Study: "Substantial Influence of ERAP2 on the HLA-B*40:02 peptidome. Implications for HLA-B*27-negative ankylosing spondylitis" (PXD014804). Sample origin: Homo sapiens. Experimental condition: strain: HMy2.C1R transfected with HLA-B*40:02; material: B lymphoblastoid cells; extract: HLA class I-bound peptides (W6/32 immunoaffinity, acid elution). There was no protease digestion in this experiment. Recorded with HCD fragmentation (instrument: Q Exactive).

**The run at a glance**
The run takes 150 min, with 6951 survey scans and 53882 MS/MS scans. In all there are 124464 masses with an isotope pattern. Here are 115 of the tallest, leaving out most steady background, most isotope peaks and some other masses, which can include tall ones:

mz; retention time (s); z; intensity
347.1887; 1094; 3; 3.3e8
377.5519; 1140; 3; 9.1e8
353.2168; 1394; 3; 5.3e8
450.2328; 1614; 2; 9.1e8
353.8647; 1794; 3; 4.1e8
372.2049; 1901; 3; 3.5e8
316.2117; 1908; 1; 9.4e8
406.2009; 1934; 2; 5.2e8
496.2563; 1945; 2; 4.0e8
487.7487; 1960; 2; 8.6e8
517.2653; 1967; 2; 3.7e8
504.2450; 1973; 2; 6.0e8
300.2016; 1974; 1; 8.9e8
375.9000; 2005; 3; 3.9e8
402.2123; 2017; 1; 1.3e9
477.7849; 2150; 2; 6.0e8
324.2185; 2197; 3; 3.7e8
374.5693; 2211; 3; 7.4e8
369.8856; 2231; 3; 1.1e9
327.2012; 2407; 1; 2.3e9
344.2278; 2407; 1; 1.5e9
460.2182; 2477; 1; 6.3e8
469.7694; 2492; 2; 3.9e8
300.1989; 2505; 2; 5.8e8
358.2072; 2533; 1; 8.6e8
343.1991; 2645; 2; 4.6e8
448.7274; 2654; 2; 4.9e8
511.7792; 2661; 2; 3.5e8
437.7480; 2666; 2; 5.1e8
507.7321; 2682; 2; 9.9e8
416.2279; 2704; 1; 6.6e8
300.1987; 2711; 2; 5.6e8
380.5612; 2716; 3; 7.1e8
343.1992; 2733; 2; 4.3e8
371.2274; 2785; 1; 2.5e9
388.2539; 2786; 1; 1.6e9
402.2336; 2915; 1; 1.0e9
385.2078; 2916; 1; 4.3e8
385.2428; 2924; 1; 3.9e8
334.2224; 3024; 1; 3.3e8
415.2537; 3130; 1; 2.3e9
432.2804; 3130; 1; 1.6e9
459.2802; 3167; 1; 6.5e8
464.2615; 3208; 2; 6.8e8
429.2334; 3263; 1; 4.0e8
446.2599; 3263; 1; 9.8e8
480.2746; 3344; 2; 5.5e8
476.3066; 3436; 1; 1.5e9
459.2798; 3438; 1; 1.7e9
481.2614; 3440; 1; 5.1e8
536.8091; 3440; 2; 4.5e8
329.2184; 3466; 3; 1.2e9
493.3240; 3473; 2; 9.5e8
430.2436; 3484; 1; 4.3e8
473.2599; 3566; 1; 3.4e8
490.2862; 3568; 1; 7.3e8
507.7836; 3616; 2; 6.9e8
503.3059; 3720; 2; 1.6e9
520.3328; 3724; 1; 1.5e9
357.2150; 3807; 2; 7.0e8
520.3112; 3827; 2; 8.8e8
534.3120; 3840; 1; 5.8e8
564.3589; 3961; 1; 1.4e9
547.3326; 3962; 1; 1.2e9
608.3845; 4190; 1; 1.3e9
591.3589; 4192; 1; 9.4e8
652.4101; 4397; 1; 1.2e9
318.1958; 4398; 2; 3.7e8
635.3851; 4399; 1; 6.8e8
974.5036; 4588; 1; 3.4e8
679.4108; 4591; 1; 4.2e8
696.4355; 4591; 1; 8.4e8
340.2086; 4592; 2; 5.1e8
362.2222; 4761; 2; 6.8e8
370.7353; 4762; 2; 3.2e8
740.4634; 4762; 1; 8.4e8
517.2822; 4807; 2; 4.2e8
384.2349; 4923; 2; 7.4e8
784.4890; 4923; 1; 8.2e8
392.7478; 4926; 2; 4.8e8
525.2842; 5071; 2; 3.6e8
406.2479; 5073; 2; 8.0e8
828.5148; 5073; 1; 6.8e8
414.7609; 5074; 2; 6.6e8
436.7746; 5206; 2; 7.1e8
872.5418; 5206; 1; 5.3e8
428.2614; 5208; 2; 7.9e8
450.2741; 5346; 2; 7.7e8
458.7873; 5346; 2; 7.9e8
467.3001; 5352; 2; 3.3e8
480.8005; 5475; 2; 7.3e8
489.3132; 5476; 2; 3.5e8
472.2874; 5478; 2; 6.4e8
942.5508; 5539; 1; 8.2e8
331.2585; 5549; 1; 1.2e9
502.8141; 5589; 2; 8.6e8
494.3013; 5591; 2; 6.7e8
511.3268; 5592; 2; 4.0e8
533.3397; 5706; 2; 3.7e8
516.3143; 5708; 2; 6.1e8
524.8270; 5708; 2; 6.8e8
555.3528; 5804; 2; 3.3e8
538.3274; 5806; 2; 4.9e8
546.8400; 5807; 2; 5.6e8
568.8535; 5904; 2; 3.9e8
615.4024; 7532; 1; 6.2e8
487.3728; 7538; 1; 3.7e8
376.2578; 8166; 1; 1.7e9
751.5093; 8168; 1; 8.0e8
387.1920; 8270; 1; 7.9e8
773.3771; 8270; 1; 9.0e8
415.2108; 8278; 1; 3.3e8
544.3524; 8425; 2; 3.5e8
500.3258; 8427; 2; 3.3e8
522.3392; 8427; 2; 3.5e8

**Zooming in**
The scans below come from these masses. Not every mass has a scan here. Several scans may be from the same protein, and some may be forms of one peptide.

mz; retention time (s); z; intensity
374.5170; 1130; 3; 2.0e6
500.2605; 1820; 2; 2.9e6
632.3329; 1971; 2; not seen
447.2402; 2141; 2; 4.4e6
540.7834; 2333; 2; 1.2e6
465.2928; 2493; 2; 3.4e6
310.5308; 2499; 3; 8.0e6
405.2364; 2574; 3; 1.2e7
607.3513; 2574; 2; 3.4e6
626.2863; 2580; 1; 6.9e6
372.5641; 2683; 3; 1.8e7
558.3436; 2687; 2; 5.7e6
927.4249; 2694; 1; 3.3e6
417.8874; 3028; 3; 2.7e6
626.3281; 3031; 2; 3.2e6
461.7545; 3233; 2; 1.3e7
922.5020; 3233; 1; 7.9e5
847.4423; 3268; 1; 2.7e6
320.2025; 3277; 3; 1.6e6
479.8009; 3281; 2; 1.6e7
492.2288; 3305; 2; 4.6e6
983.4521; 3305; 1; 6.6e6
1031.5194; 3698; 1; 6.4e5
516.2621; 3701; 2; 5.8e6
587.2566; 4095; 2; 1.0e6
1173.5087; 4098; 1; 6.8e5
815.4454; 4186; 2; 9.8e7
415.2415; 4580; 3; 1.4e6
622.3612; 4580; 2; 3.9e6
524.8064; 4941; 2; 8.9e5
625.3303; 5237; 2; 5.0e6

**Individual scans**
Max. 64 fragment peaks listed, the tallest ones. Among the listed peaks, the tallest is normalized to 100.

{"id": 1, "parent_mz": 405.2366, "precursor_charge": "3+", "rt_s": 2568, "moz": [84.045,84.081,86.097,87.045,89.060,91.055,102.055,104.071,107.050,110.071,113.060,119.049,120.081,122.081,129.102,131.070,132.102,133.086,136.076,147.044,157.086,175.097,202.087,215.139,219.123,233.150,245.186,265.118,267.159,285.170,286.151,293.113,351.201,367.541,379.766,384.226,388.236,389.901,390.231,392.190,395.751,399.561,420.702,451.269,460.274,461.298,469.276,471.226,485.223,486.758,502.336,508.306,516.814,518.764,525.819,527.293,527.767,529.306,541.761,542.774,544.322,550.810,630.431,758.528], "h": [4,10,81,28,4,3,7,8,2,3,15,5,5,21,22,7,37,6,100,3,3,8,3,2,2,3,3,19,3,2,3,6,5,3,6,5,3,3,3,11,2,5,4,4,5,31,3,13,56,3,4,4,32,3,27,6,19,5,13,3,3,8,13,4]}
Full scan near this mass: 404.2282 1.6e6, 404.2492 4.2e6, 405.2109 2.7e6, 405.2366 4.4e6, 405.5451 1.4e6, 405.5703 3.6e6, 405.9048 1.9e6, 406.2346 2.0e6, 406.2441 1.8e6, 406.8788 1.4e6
Fragment annotation: y1 = 132.102; y2 = 233.150; y4 = 502.336; y5 = 630.431; y6 = 758.528; y6++ = 379.766; y7++ = 461.298; y8++ = 525.819; b2 = 293.113; y2-H2O = 215.139; y8-H2O++ = 516.814; a2 = 265.118; prec-NH3+++ = 399.561; imm. E-H2O = 84.045; imm. K-NH3 = 84.081; imm. L/I = 86.097; imm. E = 102.055; imm. Y = 136.076
Best candidate: YEYKKRLTL
How sure: 99%

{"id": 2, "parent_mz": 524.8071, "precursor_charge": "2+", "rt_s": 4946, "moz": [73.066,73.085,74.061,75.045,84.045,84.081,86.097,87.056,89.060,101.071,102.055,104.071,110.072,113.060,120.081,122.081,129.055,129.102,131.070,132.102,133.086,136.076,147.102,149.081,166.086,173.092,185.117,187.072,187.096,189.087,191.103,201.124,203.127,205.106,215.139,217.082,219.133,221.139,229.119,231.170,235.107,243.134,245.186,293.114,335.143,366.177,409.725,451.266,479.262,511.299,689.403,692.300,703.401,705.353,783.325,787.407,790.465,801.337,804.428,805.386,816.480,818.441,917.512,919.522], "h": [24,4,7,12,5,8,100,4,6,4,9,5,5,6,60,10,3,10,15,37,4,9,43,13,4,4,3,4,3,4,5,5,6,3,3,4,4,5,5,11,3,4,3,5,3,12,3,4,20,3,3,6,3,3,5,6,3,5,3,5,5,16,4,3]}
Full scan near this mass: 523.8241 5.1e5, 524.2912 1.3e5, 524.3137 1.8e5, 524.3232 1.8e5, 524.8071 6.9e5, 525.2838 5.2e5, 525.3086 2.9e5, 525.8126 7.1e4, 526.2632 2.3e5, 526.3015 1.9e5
Fragment annotation: y1 = 132.102; y2 = 231.170; b2 = 229.119; b3 = 366.177; b4 = 479.262; b6 = 689.403; b7 = 818.441; b7++ = 409.725; b8 = 917.512; a2 = 201.124; a4 = 451.266; imm. E-H2O = 84.045; imm. L/I = 86.097; imm. E = 102.055; imm. H = 110.072
Best candidate: VEHIPLEVL
How sure: 95%

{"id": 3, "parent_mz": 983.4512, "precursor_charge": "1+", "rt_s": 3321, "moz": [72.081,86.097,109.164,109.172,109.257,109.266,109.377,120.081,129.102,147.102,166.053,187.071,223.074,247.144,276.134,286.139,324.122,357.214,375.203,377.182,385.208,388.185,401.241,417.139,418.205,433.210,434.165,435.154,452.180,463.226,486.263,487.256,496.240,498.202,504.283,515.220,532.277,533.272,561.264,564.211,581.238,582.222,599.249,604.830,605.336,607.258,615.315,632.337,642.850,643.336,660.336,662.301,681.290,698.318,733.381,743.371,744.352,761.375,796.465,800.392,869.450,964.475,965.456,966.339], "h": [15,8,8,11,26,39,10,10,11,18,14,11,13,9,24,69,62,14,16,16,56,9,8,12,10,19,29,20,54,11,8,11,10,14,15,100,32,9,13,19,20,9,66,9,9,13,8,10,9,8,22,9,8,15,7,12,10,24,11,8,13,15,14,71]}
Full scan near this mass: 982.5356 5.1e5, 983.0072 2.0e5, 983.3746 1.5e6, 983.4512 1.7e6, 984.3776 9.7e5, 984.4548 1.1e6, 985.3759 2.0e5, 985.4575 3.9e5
Fragment annotation: y1 = 166.053; y2 = 223.074; y3 = 324.122; y4 = 452.180; y5 = 599.249; y6 = 698.318; b2 = 187.071; b3 = 286.139; b4 = 385.208; b5 = 532.277; b6 = 660.336; y4-CH4SO = 388.185; y4-NH3 = 435.154; y5-H2O = 581.238; y5-NH3 = 582.222; y6-NH3 = 681.290; b7-H2O = 743.371; b7-NH3 = 744.352; b8-H2O = 800.392; a4 = 357.214; a5 = 504.283; a6 = 632.337; internal VF = 247.144; internal FQ = 276.134; internal VFQ = 375.203; internal FQT = 377.182; imm. V = 72.081; imm. F = 120.081
Best candidate: GEVVFQTGM[Oxidation]
How sure: 99%

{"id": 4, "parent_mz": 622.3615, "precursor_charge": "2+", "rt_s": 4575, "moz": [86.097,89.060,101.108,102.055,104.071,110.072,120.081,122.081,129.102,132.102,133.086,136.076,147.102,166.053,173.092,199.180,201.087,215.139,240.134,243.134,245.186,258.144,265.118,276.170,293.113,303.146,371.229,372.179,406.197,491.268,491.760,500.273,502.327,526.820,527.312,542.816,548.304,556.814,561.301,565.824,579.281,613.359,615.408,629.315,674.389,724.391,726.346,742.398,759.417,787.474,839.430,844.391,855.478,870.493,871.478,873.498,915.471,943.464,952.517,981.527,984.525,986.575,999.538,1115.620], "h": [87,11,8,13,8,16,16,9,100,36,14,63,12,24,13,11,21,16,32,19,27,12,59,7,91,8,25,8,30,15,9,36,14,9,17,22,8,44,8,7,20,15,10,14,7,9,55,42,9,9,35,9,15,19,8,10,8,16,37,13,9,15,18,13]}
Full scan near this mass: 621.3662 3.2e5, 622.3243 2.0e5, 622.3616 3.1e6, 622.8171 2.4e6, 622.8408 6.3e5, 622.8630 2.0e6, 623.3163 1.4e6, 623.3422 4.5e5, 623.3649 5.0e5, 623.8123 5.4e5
Fragment annotation: y1 = 132.102; y2 = 245.186; y4 = 502.327; y5 = 615.408; y7 = 873.498; y8 = 986.575; y9 = 1115.620; b2 = 258.144; b3 = 371.229; b4 = 500.273; b5 = 629.315; b6 = 742.398; b7 = 870.493; b8 = 999.538; b9++ = 556.814; y7-H2O = 855.478; b2-H2O = 240.134; b6-H2O = 724.391; b8-H2O = 981.527; b8-H2O++ = 491.268; b8-NH3++ = 491.760; b9-NH3++ = 548.304; a1 = 101.108; prec-H2O++ = 613.359; internal EIE = 372.179; imm. L/I = 86.097; imm. E = 102.055
Best candidate: KEIEELKELL
How sure: 99%

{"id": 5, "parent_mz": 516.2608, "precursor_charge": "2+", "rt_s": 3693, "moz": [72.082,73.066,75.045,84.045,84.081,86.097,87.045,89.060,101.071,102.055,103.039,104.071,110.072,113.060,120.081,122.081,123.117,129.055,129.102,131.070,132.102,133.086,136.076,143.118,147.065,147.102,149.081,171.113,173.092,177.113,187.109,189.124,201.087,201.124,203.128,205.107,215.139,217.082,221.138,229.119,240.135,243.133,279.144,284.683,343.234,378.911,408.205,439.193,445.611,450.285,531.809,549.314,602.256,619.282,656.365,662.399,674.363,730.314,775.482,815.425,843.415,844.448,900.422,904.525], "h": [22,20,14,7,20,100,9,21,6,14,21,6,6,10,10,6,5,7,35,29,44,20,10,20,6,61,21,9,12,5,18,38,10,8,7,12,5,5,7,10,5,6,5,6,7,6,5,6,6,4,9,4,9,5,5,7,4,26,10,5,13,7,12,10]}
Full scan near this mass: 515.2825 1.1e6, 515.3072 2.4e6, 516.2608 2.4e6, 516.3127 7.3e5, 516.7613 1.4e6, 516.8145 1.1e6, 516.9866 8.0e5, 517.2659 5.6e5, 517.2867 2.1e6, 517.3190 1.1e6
Fragment annotation: y1 = 132.102; y2 = 189.124; b2 = 201.087; b4 = 439.193; b5 = 602.256; b6 = 730.314; b8 = 900.422; y2-H2O = 171.113; a2 = 173.092; imm. E-H2O = 84.045; imm. L/I = 86.097; imm. Q = 101.071; imm. E = 102.055; imm. H = 110.072; imm. Y = 136.076
Best candidate: AETHYQLGL
How sure: 99%

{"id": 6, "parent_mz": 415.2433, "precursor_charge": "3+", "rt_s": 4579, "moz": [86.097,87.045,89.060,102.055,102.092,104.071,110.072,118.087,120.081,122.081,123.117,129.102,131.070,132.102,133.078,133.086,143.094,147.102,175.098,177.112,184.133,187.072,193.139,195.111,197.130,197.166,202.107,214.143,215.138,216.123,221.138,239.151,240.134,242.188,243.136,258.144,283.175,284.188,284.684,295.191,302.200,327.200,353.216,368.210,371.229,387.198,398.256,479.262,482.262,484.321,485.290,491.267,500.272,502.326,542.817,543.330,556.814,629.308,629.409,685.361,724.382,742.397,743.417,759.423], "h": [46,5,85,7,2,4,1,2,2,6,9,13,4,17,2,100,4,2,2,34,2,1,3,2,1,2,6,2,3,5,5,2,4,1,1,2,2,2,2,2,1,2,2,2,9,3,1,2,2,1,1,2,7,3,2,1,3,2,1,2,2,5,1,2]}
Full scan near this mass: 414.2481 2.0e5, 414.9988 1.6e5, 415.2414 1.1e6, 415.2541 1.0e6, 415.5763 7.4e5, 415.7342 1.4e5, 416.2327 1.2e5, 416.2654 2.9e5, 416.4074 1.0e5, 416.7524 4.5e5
Same neutral mass as scan 4, at another charge and at about the same time. Shared peaks include scan 4's b2, b3, b4, b5, b6, b9++, y1 and y4.
Fragment annotation: y1 = 132.102; y4 = 502.326; b2 = 258.144; b3 = 371.229; b4 = 500.272; b5 = 629.308; b6 = 742.397; b9++ = 556.814; b2-H2O = 240.134; b3-H2O = 353.216; b3-H2O++ = 177.112; b4-H2O = 482.262; b6-H2O = 724.382; b8-H2O++ = 491.267; imm. L/I = 86.097; imm. E = 102.055
Best candidate: KEIEELKELL
How sure: 99%

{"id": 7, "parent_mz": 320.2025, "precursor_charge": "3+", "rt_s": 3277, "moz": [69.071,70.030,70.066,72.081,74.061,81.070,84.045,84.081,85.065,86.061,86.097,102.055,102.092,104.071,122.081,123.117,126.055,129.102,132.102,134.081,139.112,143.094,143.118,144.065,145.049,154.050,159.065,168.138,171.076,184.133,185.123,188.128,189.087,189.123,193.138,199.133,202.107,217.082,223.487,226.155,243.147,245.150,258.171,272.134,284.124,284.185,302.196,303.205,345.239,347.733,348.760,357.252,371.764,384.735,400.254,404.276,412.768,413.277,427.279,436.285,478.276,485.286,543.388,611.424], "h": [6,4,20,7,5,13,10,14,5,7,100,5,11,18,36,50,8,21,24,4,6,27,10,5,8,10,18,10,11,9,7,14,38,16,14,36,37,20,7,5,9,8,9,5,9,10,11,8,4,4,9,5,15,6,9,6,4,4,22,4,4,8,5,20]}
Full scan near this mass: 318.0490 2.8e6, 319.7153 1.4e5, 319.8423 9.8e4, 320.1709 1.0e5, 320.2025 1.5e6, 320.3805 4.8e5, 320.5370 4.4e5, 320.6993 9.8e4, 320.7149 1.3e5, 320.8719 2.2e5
Fragment annotation: y1 = 132.102; y2 = 189.123; y5 = 543.388; y7++ = 371.764; y8++ = 436.285; b2 = 217.082; y8-H2O++ = 427.279; a2 = 189.087; imm. E-H2O = 84.045; imm. K-NH3 = 84.081; imm. L/I = 86.097; imm. E = 102.055
Best candidate: SEAKKLLGL
How sure: 98%

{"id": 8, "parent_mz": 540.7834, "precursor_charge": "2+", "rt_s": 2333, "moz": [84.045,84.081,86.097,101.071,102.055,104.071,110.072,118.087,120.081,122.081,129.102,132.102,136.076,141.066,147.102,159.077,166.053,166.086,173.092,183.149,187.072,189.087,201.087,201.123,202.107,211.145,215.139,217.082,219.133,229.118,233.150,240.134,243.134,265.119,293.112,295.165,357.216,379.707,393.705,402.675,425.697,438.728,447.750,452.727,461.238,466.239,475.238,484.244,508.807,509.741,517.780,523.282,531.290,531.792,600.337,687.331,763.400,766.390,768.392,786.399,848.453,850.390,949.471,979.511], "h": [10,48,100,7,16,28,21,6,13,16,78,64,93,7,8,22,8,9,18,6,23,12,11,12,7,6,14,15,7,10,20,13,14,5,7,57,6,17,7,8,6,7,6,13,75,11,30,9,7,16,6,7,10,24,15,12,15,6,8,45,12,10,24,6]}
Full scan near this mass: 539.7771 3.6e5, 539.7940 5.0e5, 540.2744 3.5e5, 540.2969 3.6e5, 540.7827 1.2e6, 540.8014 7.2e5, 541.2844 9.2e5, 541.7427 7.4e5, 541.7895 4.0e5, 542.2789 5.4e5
Fragment annotation: y1 = 132.102; y2 = 295.165; y4 = 523.282; y7++ = 447.750; b2 = 187.072; b6 = 687.331; b7 = 786.399; b7++ = 393.705; b8 = 949.471; b8++ = 475.238; b7-H2O = 768.392; a2 = 159.077; internal EV-CO = 201.123; internal EV = 229.118; imm. E-H2O = 84.045; imm. K-NH3 = 84.081; imm. L/I = 86.097; imm. E = 102.055; imm. Y = 136.076
Best candidate: GEKKDEVYL
How sure: 99%

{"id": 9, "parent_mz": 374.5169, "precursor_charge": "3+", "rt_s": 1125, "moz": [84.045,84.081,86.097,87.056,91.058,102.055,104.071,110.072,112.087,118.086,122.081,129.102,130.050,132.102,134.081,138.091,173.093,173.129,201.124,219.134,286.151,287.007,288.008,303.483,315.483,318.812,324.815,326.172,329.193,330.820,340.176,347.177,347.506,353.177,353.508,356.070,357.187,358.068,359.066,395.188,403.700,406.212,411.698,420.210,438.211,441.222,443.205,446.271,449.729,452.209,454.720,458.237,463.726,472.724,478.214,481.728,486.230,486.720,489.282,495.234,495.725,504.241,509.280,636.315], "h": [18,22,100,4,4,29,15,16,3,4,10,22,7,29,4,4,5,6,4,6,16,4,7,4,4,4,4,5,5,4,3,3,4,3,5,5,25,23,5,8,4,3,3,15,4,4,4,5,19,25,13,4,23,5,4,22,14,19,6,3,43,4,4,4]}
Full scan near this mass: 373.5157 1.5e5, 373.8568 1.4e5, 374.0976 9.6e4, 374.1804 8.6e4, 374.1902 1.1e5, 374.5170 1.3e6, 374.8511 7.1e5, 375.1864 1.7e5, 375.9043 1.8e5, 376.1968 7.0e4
Fragment annotation: y1 = 132.102; y2 = 219.134; y4 = 489.282; y5 = 636.315; b2 = 286.151; b3 = 357.187; b4 = 486.230; b6++ = 395.188; b7++ = 452.209; b8++ = 495.725; y2-H2O = 201.124; b7-H2O++ = 443.205; b8-H2O++ = 486.720; a3 = 329.193; a4 = 458.237; imm. E-H2O = 84.045; imm. L/I = 86.097; imm. N = 87.056; imm. E = 102.055; imm. R-NH3 = 112.087
Best candidate: REAEM[Oxidation]RNSI
How sure: 99%

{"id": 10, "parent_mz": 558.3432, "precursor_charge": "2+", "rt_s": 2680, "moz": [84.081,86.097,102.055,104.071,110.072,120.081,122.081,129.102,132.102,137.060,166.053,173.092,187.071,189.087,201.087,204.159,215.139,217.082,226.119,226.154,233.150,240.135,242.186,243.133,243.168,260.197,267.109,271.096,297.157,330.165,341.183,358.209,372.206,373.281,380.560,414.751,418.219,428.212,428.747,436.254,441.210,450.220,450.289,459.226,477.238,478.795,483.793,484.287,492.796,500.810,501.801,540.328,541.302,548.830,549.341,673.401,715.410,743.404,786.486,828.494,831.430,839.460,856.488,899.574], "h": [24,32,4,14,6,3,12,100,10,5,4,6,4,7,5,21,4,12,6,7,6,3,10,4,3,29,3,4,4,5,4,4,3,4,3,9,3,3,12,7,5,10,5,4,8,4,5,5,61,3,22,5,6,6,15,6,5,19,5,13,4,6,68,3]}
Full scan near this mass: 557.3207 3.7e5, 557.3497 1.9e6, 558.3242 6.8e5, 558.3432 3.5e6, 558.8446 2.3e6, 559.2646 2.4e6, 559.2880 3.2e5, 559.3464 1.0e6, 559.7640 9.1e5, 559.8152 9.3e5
Fragment annotation: y1 = 132.102; y2 = 260.197; y3 = 373.281; b6 = 743.404; b6++ = 372.206; b7 = 856.488; b7++ = 428.747; b8++ = 492.796; y2-H2O = 242.186; y2-NH3 = 243.168; b2-H2O = 240.135; b7-NH3 = 839.460; b8-H2O++ = 483.793; b8-NH3++ = 484.287; a6 = 715.410; a7 = 828.494; prec-H2O++ = 549.341; internal ESI = 330.165; imm. K-NH3 = 84.081; imm. L/I = 86.097; imm. E = 102.055
Best candidate: KERESILKL
How sure: 90%

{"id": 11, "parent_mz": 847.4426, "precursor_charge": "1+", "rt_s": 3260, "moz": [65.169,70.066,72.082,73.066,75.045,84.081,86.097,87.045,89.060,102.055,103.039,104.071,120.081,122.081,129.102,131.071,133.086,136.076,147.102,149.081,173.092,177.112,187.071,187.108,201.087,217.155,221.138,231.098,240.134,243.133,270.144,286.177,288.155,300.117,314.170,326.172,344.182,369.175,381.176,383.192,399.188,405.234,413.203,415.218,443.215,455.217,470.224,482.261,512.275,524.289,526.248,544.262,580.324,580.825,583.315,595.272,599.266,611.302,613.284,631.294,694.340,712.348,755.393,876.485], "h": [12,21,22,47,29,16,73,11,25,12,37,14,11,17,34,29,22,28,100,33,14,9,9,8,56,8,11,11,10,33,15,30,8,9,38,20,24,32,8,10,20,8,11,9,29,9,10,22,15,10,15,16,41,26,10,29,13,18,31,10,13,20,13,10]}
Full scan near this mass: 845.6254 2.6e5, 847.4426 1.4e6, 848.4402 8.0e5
Fragment annotation: y2 = 217.155; y4 = 405.234; b2 = 201.087; b3 = 314.170; b4 = 443.215; b5 = 544.262; b6 = 631.294; b5-H2O = 526.248; b6-H2O = 613.284; b7-H2O = 712.348; a2 = 173.092; a3 = 286.177; a4 = 415.218; internal TSV-H2O = 270.144; internal TSV = 288.155; internal IET-H2O = 326.172; internal IET = 344.182; imm. V = 72.082; imm. L/I = 86.097; imm. E = 102.055
Best candidate: AEIETSVV
How sure: 99%

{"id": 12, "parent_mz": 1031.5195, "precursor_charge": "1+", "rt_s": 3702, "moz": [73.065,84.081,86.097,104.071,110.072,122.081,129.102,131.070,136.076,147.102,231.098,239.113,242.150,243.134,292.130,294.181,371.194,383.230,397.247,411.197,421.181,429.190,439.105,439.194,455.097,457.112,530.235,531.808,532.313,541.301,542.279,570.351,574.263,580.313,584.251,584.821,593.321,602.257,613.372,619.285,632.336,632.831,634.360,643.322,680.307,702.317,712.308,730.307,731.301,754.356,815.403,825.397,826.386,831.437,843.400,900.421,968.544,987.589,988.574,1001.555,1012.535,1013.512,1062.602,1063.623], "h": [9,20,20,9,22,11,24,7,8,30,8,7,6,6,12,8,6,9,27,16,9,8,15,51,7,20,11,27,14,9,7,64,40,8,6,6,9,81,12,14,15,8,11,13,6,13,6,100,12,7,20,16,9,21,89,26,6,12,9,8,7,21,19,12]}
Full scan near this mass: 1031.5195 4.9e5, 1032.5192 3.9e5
Same neutral mass as scan 5, in a different charge state and at about the same time. Recurring here: scan 5's b4, b5 and b8.
Fragment annotation: y7 = 831.437; b4 = 439.194; b5 = 602.257; b7 = 843.400; b8 = 900.421; b4-H2O = 421.181; b5-H2O = 584.251; b6-H2O = 712.308; a4 = 411.197; a5 = 574.263; a7 = 815.403; prec-H2O = 1013.512; internal ET = 231.098; internal TH = 239.113; internal QL = 242.150; internal YQ = 292.130; internal HYQ = 429.190; internal THYQ = 530.235; imm. L/I = 86.097; imm. H = 110.072; imm. Y = 136.076
Best candidate: AETHYQLGL
How sure: 99%

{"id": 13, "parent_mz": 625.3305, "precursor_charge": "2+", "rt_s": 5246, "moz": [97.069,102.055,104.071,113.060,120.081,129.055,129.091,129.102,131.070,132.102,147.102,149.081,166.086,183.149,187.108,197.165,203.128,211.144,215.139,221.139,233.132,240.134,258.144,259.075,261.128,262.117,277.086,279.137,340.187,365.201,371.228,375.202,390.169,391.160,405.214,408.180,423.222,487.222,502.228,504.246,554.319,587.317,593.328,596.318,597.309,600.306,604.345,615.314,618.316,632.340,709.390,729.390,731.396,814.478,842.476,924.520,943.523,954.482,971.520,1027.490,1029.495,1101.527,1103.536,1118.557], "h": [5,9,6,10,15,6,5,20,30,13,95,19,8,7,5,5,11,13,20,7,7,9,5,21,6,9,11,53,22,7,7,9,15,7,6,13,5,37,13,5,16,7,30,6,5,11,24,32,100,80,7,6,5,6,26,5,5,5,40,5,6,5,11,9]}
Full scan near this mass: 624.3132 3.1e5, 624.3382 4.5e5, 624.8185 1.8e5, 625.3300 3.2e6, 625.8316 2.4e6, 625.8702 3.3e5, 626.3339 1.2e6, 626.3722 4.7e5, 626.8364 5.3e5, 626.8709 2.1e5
Fragment annotation: y1 = 132.102; y2 = 279.137; y3 = 408.180; y5 = 618.316; y6 = 731.396; b2 = 258.144; b3 = 405.214; b5 = 632.340; b6 = 729.390; b6++ = 365.201; b7 = 842.476; b8 = 971.520; b9 = 1118.557; y2-CH4SO = 215.139; y2-H2O = 261.128; y3-H2O = 390.169; y5-CH4SO = 554.319; y5-H2O = 600.306; y9-H2O = 1103.536; b2-H2O = 240.134; b4-NH3 = 502.228; b5-NH3 = 615.314; b9-NH3 = 1101.527; a5 = 604.345; a7 = 814.478; a8 = 943.523; prec-CH4SO++ = 593.328; internal IP-CO = 183.149; internal IP = 211.144; internal EM[Oxidation]-H2O = 259.075; internal FN = 262.117; internal EM[Oxidation] = 277.086; internal PLE = 340.187; internal FNI = 375.202; internal EFN = 391.160; internal PLEM[Oxidation] = 487.222; internal EFNI = 504.246; imm. E = 102.055; imm. F = 120.081
Best candidate: KEFNIPLEM[Oxidation]L
How sure: 99%

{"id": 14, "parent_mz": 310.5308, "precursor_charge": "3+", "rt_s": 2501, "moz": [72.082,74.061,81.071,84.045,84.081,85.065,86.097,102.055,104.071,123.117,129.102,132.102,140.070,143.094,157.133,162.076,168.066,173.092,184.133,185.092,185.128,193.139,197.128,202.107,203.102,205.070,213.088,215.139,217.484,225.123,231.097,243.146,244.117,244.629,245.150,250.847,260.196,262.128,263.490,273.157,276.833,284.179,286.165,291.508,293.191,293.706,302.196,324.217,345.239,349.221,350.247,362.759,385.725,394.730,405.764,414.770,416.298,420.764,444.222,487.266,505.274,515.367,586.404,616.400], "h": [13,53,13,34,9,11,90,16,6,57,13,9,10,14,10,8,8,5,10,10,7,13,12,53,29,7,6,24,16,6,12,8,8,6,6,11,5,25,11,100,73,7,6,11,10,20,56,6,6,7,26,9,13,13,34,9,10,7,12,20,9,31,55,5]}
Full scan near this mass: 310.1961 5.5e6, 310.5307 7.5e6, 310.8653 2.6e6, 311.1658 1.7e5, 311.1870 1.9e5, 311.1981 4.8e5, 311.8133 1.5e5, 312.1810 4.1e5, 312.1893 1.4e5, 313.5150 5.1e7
Fragment annotation: y1 = 132.102; y2 = 260.196; y3 = 416.298; y4 = 515.367; y5 = 586.404; y5++ = 293.706; y6++ = 350.247; y7++ = 414.770; b2 = 231.097; y7-H2O++ = 405.764; b2-H2O = 213.088; a1 = 74.061; a2 = 203.102; imm. V = 72.082; imm. E-H2O = 84.045; imm. K-NH3 = 84.081; imm. L/I = 86.097; imm. E = 102.055
Best candidate: TELAVRKL
How sure: 99%

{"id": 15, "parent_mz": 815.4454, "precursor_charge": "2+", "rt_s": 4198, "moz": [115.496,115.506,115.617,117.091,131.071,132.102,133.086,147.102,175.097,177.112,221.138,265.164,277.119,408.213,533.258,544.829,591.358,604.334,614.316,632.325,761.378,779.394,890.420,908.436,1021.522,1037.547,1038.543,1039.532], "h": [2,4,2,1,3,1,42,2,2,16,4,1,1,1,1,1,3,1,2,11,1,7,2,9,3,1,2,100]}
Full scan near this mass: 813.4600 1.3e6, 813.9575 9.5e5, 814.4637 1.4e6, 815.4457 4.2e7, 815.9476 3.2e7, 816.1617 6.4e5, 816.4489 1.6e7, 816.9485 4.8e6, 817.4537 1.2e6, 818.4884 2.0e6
Fragment annotation: no assignments
Best candidate: unidentified

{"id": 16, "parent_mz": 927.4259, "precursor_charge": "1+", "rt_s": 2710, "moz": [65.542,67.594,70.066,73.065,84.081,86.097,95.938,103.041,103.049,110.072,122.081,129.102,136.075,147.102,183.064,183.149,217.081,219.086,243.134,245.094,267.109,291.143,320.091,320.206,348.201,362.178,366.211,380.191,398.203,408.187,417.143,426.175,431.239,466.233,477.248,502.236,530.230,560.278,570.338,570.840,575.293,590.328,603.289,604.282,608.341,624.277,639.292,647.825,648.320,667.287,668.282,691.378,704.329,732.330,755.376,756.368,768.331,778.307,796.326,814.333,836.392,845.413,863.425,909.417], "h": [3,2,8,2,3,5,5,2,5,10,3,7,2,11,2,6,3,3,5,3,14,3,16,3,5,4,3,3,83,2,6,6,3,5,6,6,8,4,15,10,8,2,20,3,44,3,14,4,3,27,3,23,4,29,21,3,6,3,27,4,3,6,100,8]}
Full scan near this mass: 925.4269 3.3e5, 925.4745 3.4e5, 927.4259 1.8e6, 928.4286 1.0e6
Fragment annotation: y3 = 398.203; y5 = 608.341; y6 = 755.376; b3 = 320.091; b4 = 417.143; b5 = 530.230; b6 = 667.287; b7 = 796.326; y2-H2O = 243.134; y3-H2O = 380.191; y5-H2O = 590.328; y6-CH4SO = 691.378; b5-CH4SO = 466.233; b6-CH4SO = 603.289; b7-CH4SO = 732.330; a5 = 502.236; a6 = 639.292; a7 = 768.331; prec-CH4SO = 863.425; prec-H2O = 909.417; internal M[Oxidation]P = 245.094; internal HE = 267.109; internal PIH = 348.201; internal PIHE = 477.248; imm. P = 70.066; imm. L/I = 86.097; imm. H = 110.072
Best candidate: GDM[Oxidation]PIHEL
How sure: 99%

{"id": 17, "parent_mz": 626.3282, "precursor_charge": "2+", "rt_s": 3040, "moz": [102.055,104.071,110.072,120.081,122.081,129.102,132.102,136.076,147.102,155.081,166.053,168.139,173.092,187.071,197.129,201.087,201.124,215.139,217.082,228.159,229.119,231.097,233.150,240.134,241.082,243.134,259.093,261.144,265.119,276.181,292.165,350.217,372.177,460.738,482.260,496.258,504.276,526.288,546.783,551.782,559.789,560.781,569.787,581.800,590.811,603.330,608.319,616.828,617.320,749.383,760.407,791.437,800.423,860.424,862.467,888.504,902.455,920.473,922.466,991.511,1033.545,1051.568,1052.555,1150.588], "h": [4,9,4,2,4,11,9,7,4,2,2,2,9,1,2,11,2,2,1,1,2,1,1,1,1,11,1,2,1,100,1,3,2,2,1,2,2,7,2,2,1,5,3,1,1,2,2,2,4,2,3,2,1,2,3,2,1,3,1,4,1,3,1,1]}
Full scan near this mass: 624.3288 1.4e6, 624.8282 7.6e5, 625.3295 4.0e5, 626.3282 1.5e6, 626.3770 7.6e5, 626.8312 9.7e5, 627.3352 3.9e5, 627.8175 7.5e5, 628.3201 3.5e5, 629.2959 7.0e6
Fragment annotation: y1 = 132.102; y2 = 261.144; y6 = 760.407; y7 = 888.504; y8 = 1051.568; y8++ = 526.288; y9++ = 590.811; b2 = 201.087; b6 = 749.383; b7 = 862.467; b8 = 991.511; b8++ = 496.258; b9++ = 560.781; y2-H2O = 243.134; y3-H2O = 372.177; y9-H2O++ = 581.800; a2 = 173.092; prec-H2O++ = 617.320; imm. E = 102.055; imm. Y = 136.076
Best candidate: AEYKKEIEEL
How sure: 99%

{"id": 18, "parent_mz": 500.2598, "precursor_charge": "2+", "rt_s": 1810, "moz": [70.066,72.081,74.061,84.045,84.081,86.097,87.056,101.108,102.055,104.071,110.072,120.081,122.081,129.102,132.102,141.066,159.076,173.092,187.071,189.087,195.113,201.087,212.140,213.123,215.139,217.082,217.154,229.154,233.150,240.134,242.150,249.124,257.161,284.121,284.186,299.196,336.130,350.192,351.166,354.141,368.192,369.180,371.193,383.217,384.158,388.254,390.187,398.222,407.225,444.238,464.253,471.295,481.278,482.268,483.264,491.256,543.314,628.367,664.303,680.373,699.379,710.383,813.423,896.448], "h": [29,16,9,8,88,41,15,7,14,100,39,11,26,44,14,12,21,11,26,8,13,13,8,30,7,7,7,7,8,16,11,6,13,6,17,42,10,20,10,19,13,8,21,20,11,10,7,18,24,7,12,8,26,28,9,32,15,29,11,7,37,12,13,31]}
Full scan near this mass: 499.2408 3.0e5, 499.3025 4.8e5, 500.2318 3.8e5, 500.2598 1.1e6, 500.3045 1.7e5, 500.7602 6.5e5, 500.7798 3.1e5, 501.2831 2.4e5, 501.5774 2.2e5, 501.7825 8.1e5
Fragment annotation: no assignments
Best candidate: none found

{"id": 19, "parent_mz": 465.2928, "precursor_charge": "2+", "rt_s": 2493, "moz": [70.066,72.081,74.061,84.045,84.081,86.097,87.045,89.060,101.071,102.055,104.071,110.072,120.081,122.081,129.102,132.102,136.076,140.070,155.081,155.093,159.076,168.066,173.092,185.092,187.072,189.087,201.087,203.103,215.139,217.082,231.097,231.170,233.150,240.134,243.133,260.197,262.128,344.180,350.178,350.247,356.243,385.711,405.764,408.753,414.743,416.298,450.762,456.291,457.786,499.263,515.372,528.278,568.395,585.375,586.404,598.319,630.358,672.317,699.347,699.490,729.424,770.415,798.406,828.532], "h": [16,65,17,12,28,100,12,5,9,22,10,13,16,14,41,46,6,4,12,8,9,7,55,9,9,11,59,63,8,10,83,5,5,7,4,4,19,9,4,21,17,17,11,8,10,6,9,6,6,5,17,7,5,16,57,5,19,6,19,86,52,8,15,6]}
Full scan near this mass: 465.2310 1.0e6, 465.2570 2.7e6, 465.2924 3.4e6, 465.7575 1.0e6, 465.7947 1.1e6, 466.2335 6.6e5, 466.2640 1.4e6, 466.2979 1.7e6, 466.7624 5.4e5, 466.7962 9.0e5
Same neutral mass as scan 14, at another charge and at about the same time. Shared peaks include scan 14's b2, y1, y2, y3, y5 and y6++.
Fragment annotation: y1 = 132.102; y2 = 260.197; y3 = 416.298; y5 = 586.404; y6 = 699.490; y6++ = 350.247; y7 = 828.532; b2 = 231.097; b3 = 344.180; y7-H2O++ = 405.764; a1 = 74.061; a2 = 203.103; prec-H2O++ = 456.291; internal EL-CO = 215.139; internal EL = 243.133; imm. V = 72.081; imm. E-H2O = 84.045; imm. K-NH3 = 84.081; imm. L/I = 86.097; imm. E = 102.055
Best candidate: TELAVRKL
How sure: 99%

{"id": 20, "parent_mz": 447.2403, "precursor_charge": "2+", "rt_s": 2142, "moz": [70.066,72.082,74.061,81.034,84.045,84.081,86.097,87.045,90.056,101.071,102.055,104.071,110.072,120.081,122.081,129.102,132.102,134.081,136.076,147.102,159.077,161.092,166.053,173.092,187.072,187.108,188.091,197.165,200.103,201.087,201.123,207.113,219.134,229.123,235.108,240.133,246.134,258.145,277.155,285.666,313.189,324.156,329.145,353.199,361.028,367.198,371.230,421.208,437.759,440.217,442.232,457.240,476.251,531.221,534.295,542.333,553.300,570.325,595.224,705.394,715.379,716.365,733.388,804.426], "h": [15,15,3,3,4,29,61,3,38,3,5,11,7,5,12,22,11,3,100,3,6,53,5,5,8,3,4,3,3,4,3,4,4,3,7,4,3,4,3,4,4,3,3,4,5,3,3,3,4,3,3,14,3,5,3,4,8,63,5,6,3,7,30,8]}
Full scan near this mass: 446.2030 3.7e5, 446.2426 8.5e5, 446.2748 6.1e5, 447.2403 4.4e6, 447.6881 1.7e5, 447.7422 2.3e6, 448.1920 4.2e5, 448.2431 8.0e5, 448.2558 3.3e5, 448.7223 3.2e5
Fragment annotation: y1 = 90.056; y2 = 161.092; y3 = 324.156; b2 = 258.145; b4 = 457.240; b4++ = 229.123; b5 = 570.325; b5++ = 285.666; b6 = 733.388; b6++ = 367.198; b7 = 804.426; b2-H2O = 240.133; b4-NH3 = 440.217; b5-NH3 = 553.300; b5-NH3++ = 277.155; b6-H2O = 715.379; b6-NH3 = 716.365; a5 = 542.333; a6 = 705.394; internal EA-CO = 173.092; internal AQ = 200.103; internal EA = 201.087; internal YA-CO = 207.113; internal YA = 235.108; internal AQL = 313.189; internal EAQ = 329.145; internal EAQL = 442.232; internal AQLY = 476.251; imm. E-H2O = 84.045; imm. K-NH3 = 84.081; imm. L/I = 86.097; imm. Q = 101.071; imm. E = 102.055; imm. Y = 136.076
Best candidate: KEAQLYAA
How sure: 99%

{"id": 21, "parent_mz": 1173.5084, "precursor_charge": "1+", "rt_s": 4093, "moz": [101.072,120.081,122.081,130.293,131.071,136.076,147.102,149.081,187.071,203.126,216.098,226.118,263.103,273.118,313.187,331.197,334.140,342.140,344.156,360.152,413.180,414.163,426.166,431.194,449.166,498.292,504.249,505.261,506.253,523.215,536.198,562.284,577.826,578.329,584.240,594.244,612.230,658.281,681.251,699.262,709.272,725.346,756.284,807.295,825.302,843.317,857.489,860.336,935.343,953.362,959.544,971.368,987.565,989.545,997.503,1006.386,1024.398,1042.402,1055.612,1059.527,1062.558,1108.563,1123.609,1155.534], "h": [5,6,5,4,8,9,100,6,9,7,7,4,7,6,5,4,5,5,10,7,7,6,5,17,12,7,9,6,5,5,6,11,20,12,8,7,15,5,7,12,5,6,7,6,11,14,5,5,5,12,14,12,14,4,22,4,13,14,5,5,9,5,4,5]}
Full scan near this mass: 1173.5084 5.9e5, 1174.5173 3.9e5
Fragment annotation: y3 = 331.197; y6 = 562.284; y7 = 725.346; b2 = 187.071; b3 = 334.140; b4 = 449.166; b5 = 612.230; b6 = 699.262; b7 = 756.284; b8 = 843.317; b9 = 971.368; b10 = 1042.402; y3-H2O = 313.187; b6-H2O = 681.251; b8-H2O = 825.302; b9-H2O = 953.362; b10-H2O = 1024.398; internal GSQ = 273.118; internal GSQA = 344.156; internal SGSQ = 360.152; internal FDY = 426.166; imm. Q = 101.072; imm. F = 120.081; imm. Y = 136.076
Best candidate: GEFDYSGSQAI
How sure: 99%

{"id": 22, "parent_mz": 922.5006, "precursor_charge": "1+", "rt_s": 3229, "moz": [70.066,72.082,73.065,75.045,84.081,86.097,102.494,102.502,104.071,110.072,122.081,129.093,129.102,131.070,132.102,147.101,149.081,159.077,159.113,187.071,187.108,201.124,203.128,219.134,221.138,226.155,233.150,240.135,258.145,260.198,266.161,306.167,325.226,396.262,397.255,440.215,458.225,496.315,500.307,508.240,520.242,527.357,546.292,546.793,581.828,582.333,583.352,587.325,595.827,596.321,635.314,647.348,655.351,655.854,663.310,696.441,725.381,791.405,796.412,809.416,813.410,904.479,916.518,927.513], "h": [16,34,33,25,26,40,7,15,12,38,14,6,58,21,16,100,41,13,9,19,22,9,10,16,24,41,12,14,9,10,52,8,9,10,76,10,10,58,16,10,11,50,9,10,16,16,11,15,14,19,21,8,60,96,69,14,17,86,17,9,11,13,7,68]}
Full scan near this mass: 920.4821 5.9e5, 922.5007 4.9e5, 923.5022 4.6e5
Fragment annotation: y1 = 132.102; y2 = 260.198; y3 = 397.255; y5 = 583.352; y6 = 696.441; b6 = 663.310; b7 = 791.405; b5-H2O = 508.240; a6 = 635.314; prec-H2O = 904.479; imm. V = 72.082; imm. K-NH3 = 84.081; imm. L/I = 86.097; imm. H = 110.072
Best candidate: [Gln->pyro-Glu]-QDISVHKL
How sure: 99%

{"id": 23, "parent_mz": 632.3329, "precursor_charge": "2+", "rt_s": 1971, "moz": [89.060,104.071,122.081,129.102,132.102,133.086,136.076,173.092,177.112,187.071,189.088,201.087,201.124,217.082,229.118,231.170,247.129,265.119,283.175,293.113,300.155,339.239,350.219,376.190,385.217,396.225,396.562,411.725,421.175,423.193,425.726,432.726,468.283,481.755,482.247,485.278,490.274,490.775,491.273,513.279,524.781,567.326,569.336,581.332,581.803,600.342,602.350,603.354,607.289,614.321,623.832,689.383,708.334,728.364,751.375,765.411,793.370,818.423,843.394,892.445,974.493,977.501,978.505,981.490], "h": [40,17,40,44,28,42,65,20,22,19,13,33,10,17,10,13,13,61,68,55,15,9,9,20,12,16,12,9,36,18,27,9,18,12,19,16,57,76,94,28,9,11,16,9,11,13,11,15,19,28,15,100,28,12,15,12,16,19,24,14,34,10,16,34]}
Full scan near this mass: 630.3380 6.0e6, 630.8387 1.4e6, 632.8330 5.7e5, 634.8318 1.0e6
Fragment annotation: no assignments
Best candidate: unknown

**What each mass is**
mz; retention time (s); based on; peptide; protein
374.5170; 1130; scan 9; REAEM[Oxidation]RNSI; PDCD5
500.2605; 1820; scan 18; no label; -
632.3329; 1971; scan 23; no label; -
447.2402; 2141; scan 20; KEAQLYAA; NASP
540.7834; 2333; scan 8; GEKKDEVYL; GSK3B
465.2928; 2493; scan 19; TELAVRKL; CAD
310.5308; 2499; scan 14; TELAVRKL; CAD
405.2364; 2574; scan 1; YEYKKRLTL; MPHOSPH10
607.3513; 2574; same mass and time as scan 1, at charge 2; YEYKKRLTL; MPHOSPH10
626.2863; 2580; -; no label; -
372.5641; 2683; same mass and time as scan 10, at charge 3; KERESILKL; TADA3
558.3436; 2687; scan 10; KERESILKL; TADA3
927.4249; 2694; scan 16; GDM[Oxidation]PIHEL; MIER1
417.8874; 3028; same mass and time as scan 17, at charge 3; AEYKKEIEEL; NASP
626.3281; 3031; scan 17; AEYKKEIEEL; NASP
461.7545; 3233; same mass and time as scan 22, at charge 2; [Gln->pyro-Glu]-QDISVHKL; MPHOSPH10
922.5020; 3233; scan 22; [Gln->pyro-Glu]-QDISVHKL; MPHOSPH10
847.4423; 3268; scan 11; AEIETSVV; PHF3
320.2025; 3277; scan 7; SEAKKLLGL; NASP
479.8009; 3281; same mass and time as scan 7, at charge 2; SEAKKLLGL; NASP
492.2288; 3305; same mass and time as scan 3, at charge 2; GEVVFQTGM[Oxidation]; CAD
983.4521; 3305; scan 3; GEVVFQTGM[Oxidation]; CAD
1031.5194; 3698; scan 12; AETHYQLGL; NASP
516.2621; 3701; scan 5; AETHYQLGL; NASP
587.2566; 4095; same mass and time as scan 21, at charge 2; GEFDYSGSQAI; CAD
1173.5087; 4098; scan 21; GEFDYSGSQAI; CAD
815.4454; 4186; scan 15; no label; -
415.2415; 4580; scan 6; KEIEELKELL; NASP
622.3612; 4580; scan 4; KEIEELKELL; NASP
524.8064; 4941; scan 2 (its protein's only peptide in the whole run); VEHIPLEVL; PHLPP2 (rests on one peptide)
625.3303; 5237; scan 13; KEFNIPLEM[Oxidation]L; PI4KA

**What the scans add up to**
- Scans 1 and 22: 2 peptides of U3 small nucleolar ribonucleoprotein protein MPP10 (MPHOSPH10, O00566). These scans cover residues 452-460 and 672-679 of its 681 residues.
- Scans 3, 14, 19 and 21: 3 peptides of Multifunctional protein CAD (CAD, P27708). These scans cover residues 25-33, 410-420 and 883-890 of its 2225 residues.
- Scans 4, 5, 6, 7, 12, 17 and 20: 5 peptides of Nuclear autoantigenic sperm protein (NASP, P49321). These scans cover residues 41-49, 535-542, 584-592 and 633-646 of its 788 residues.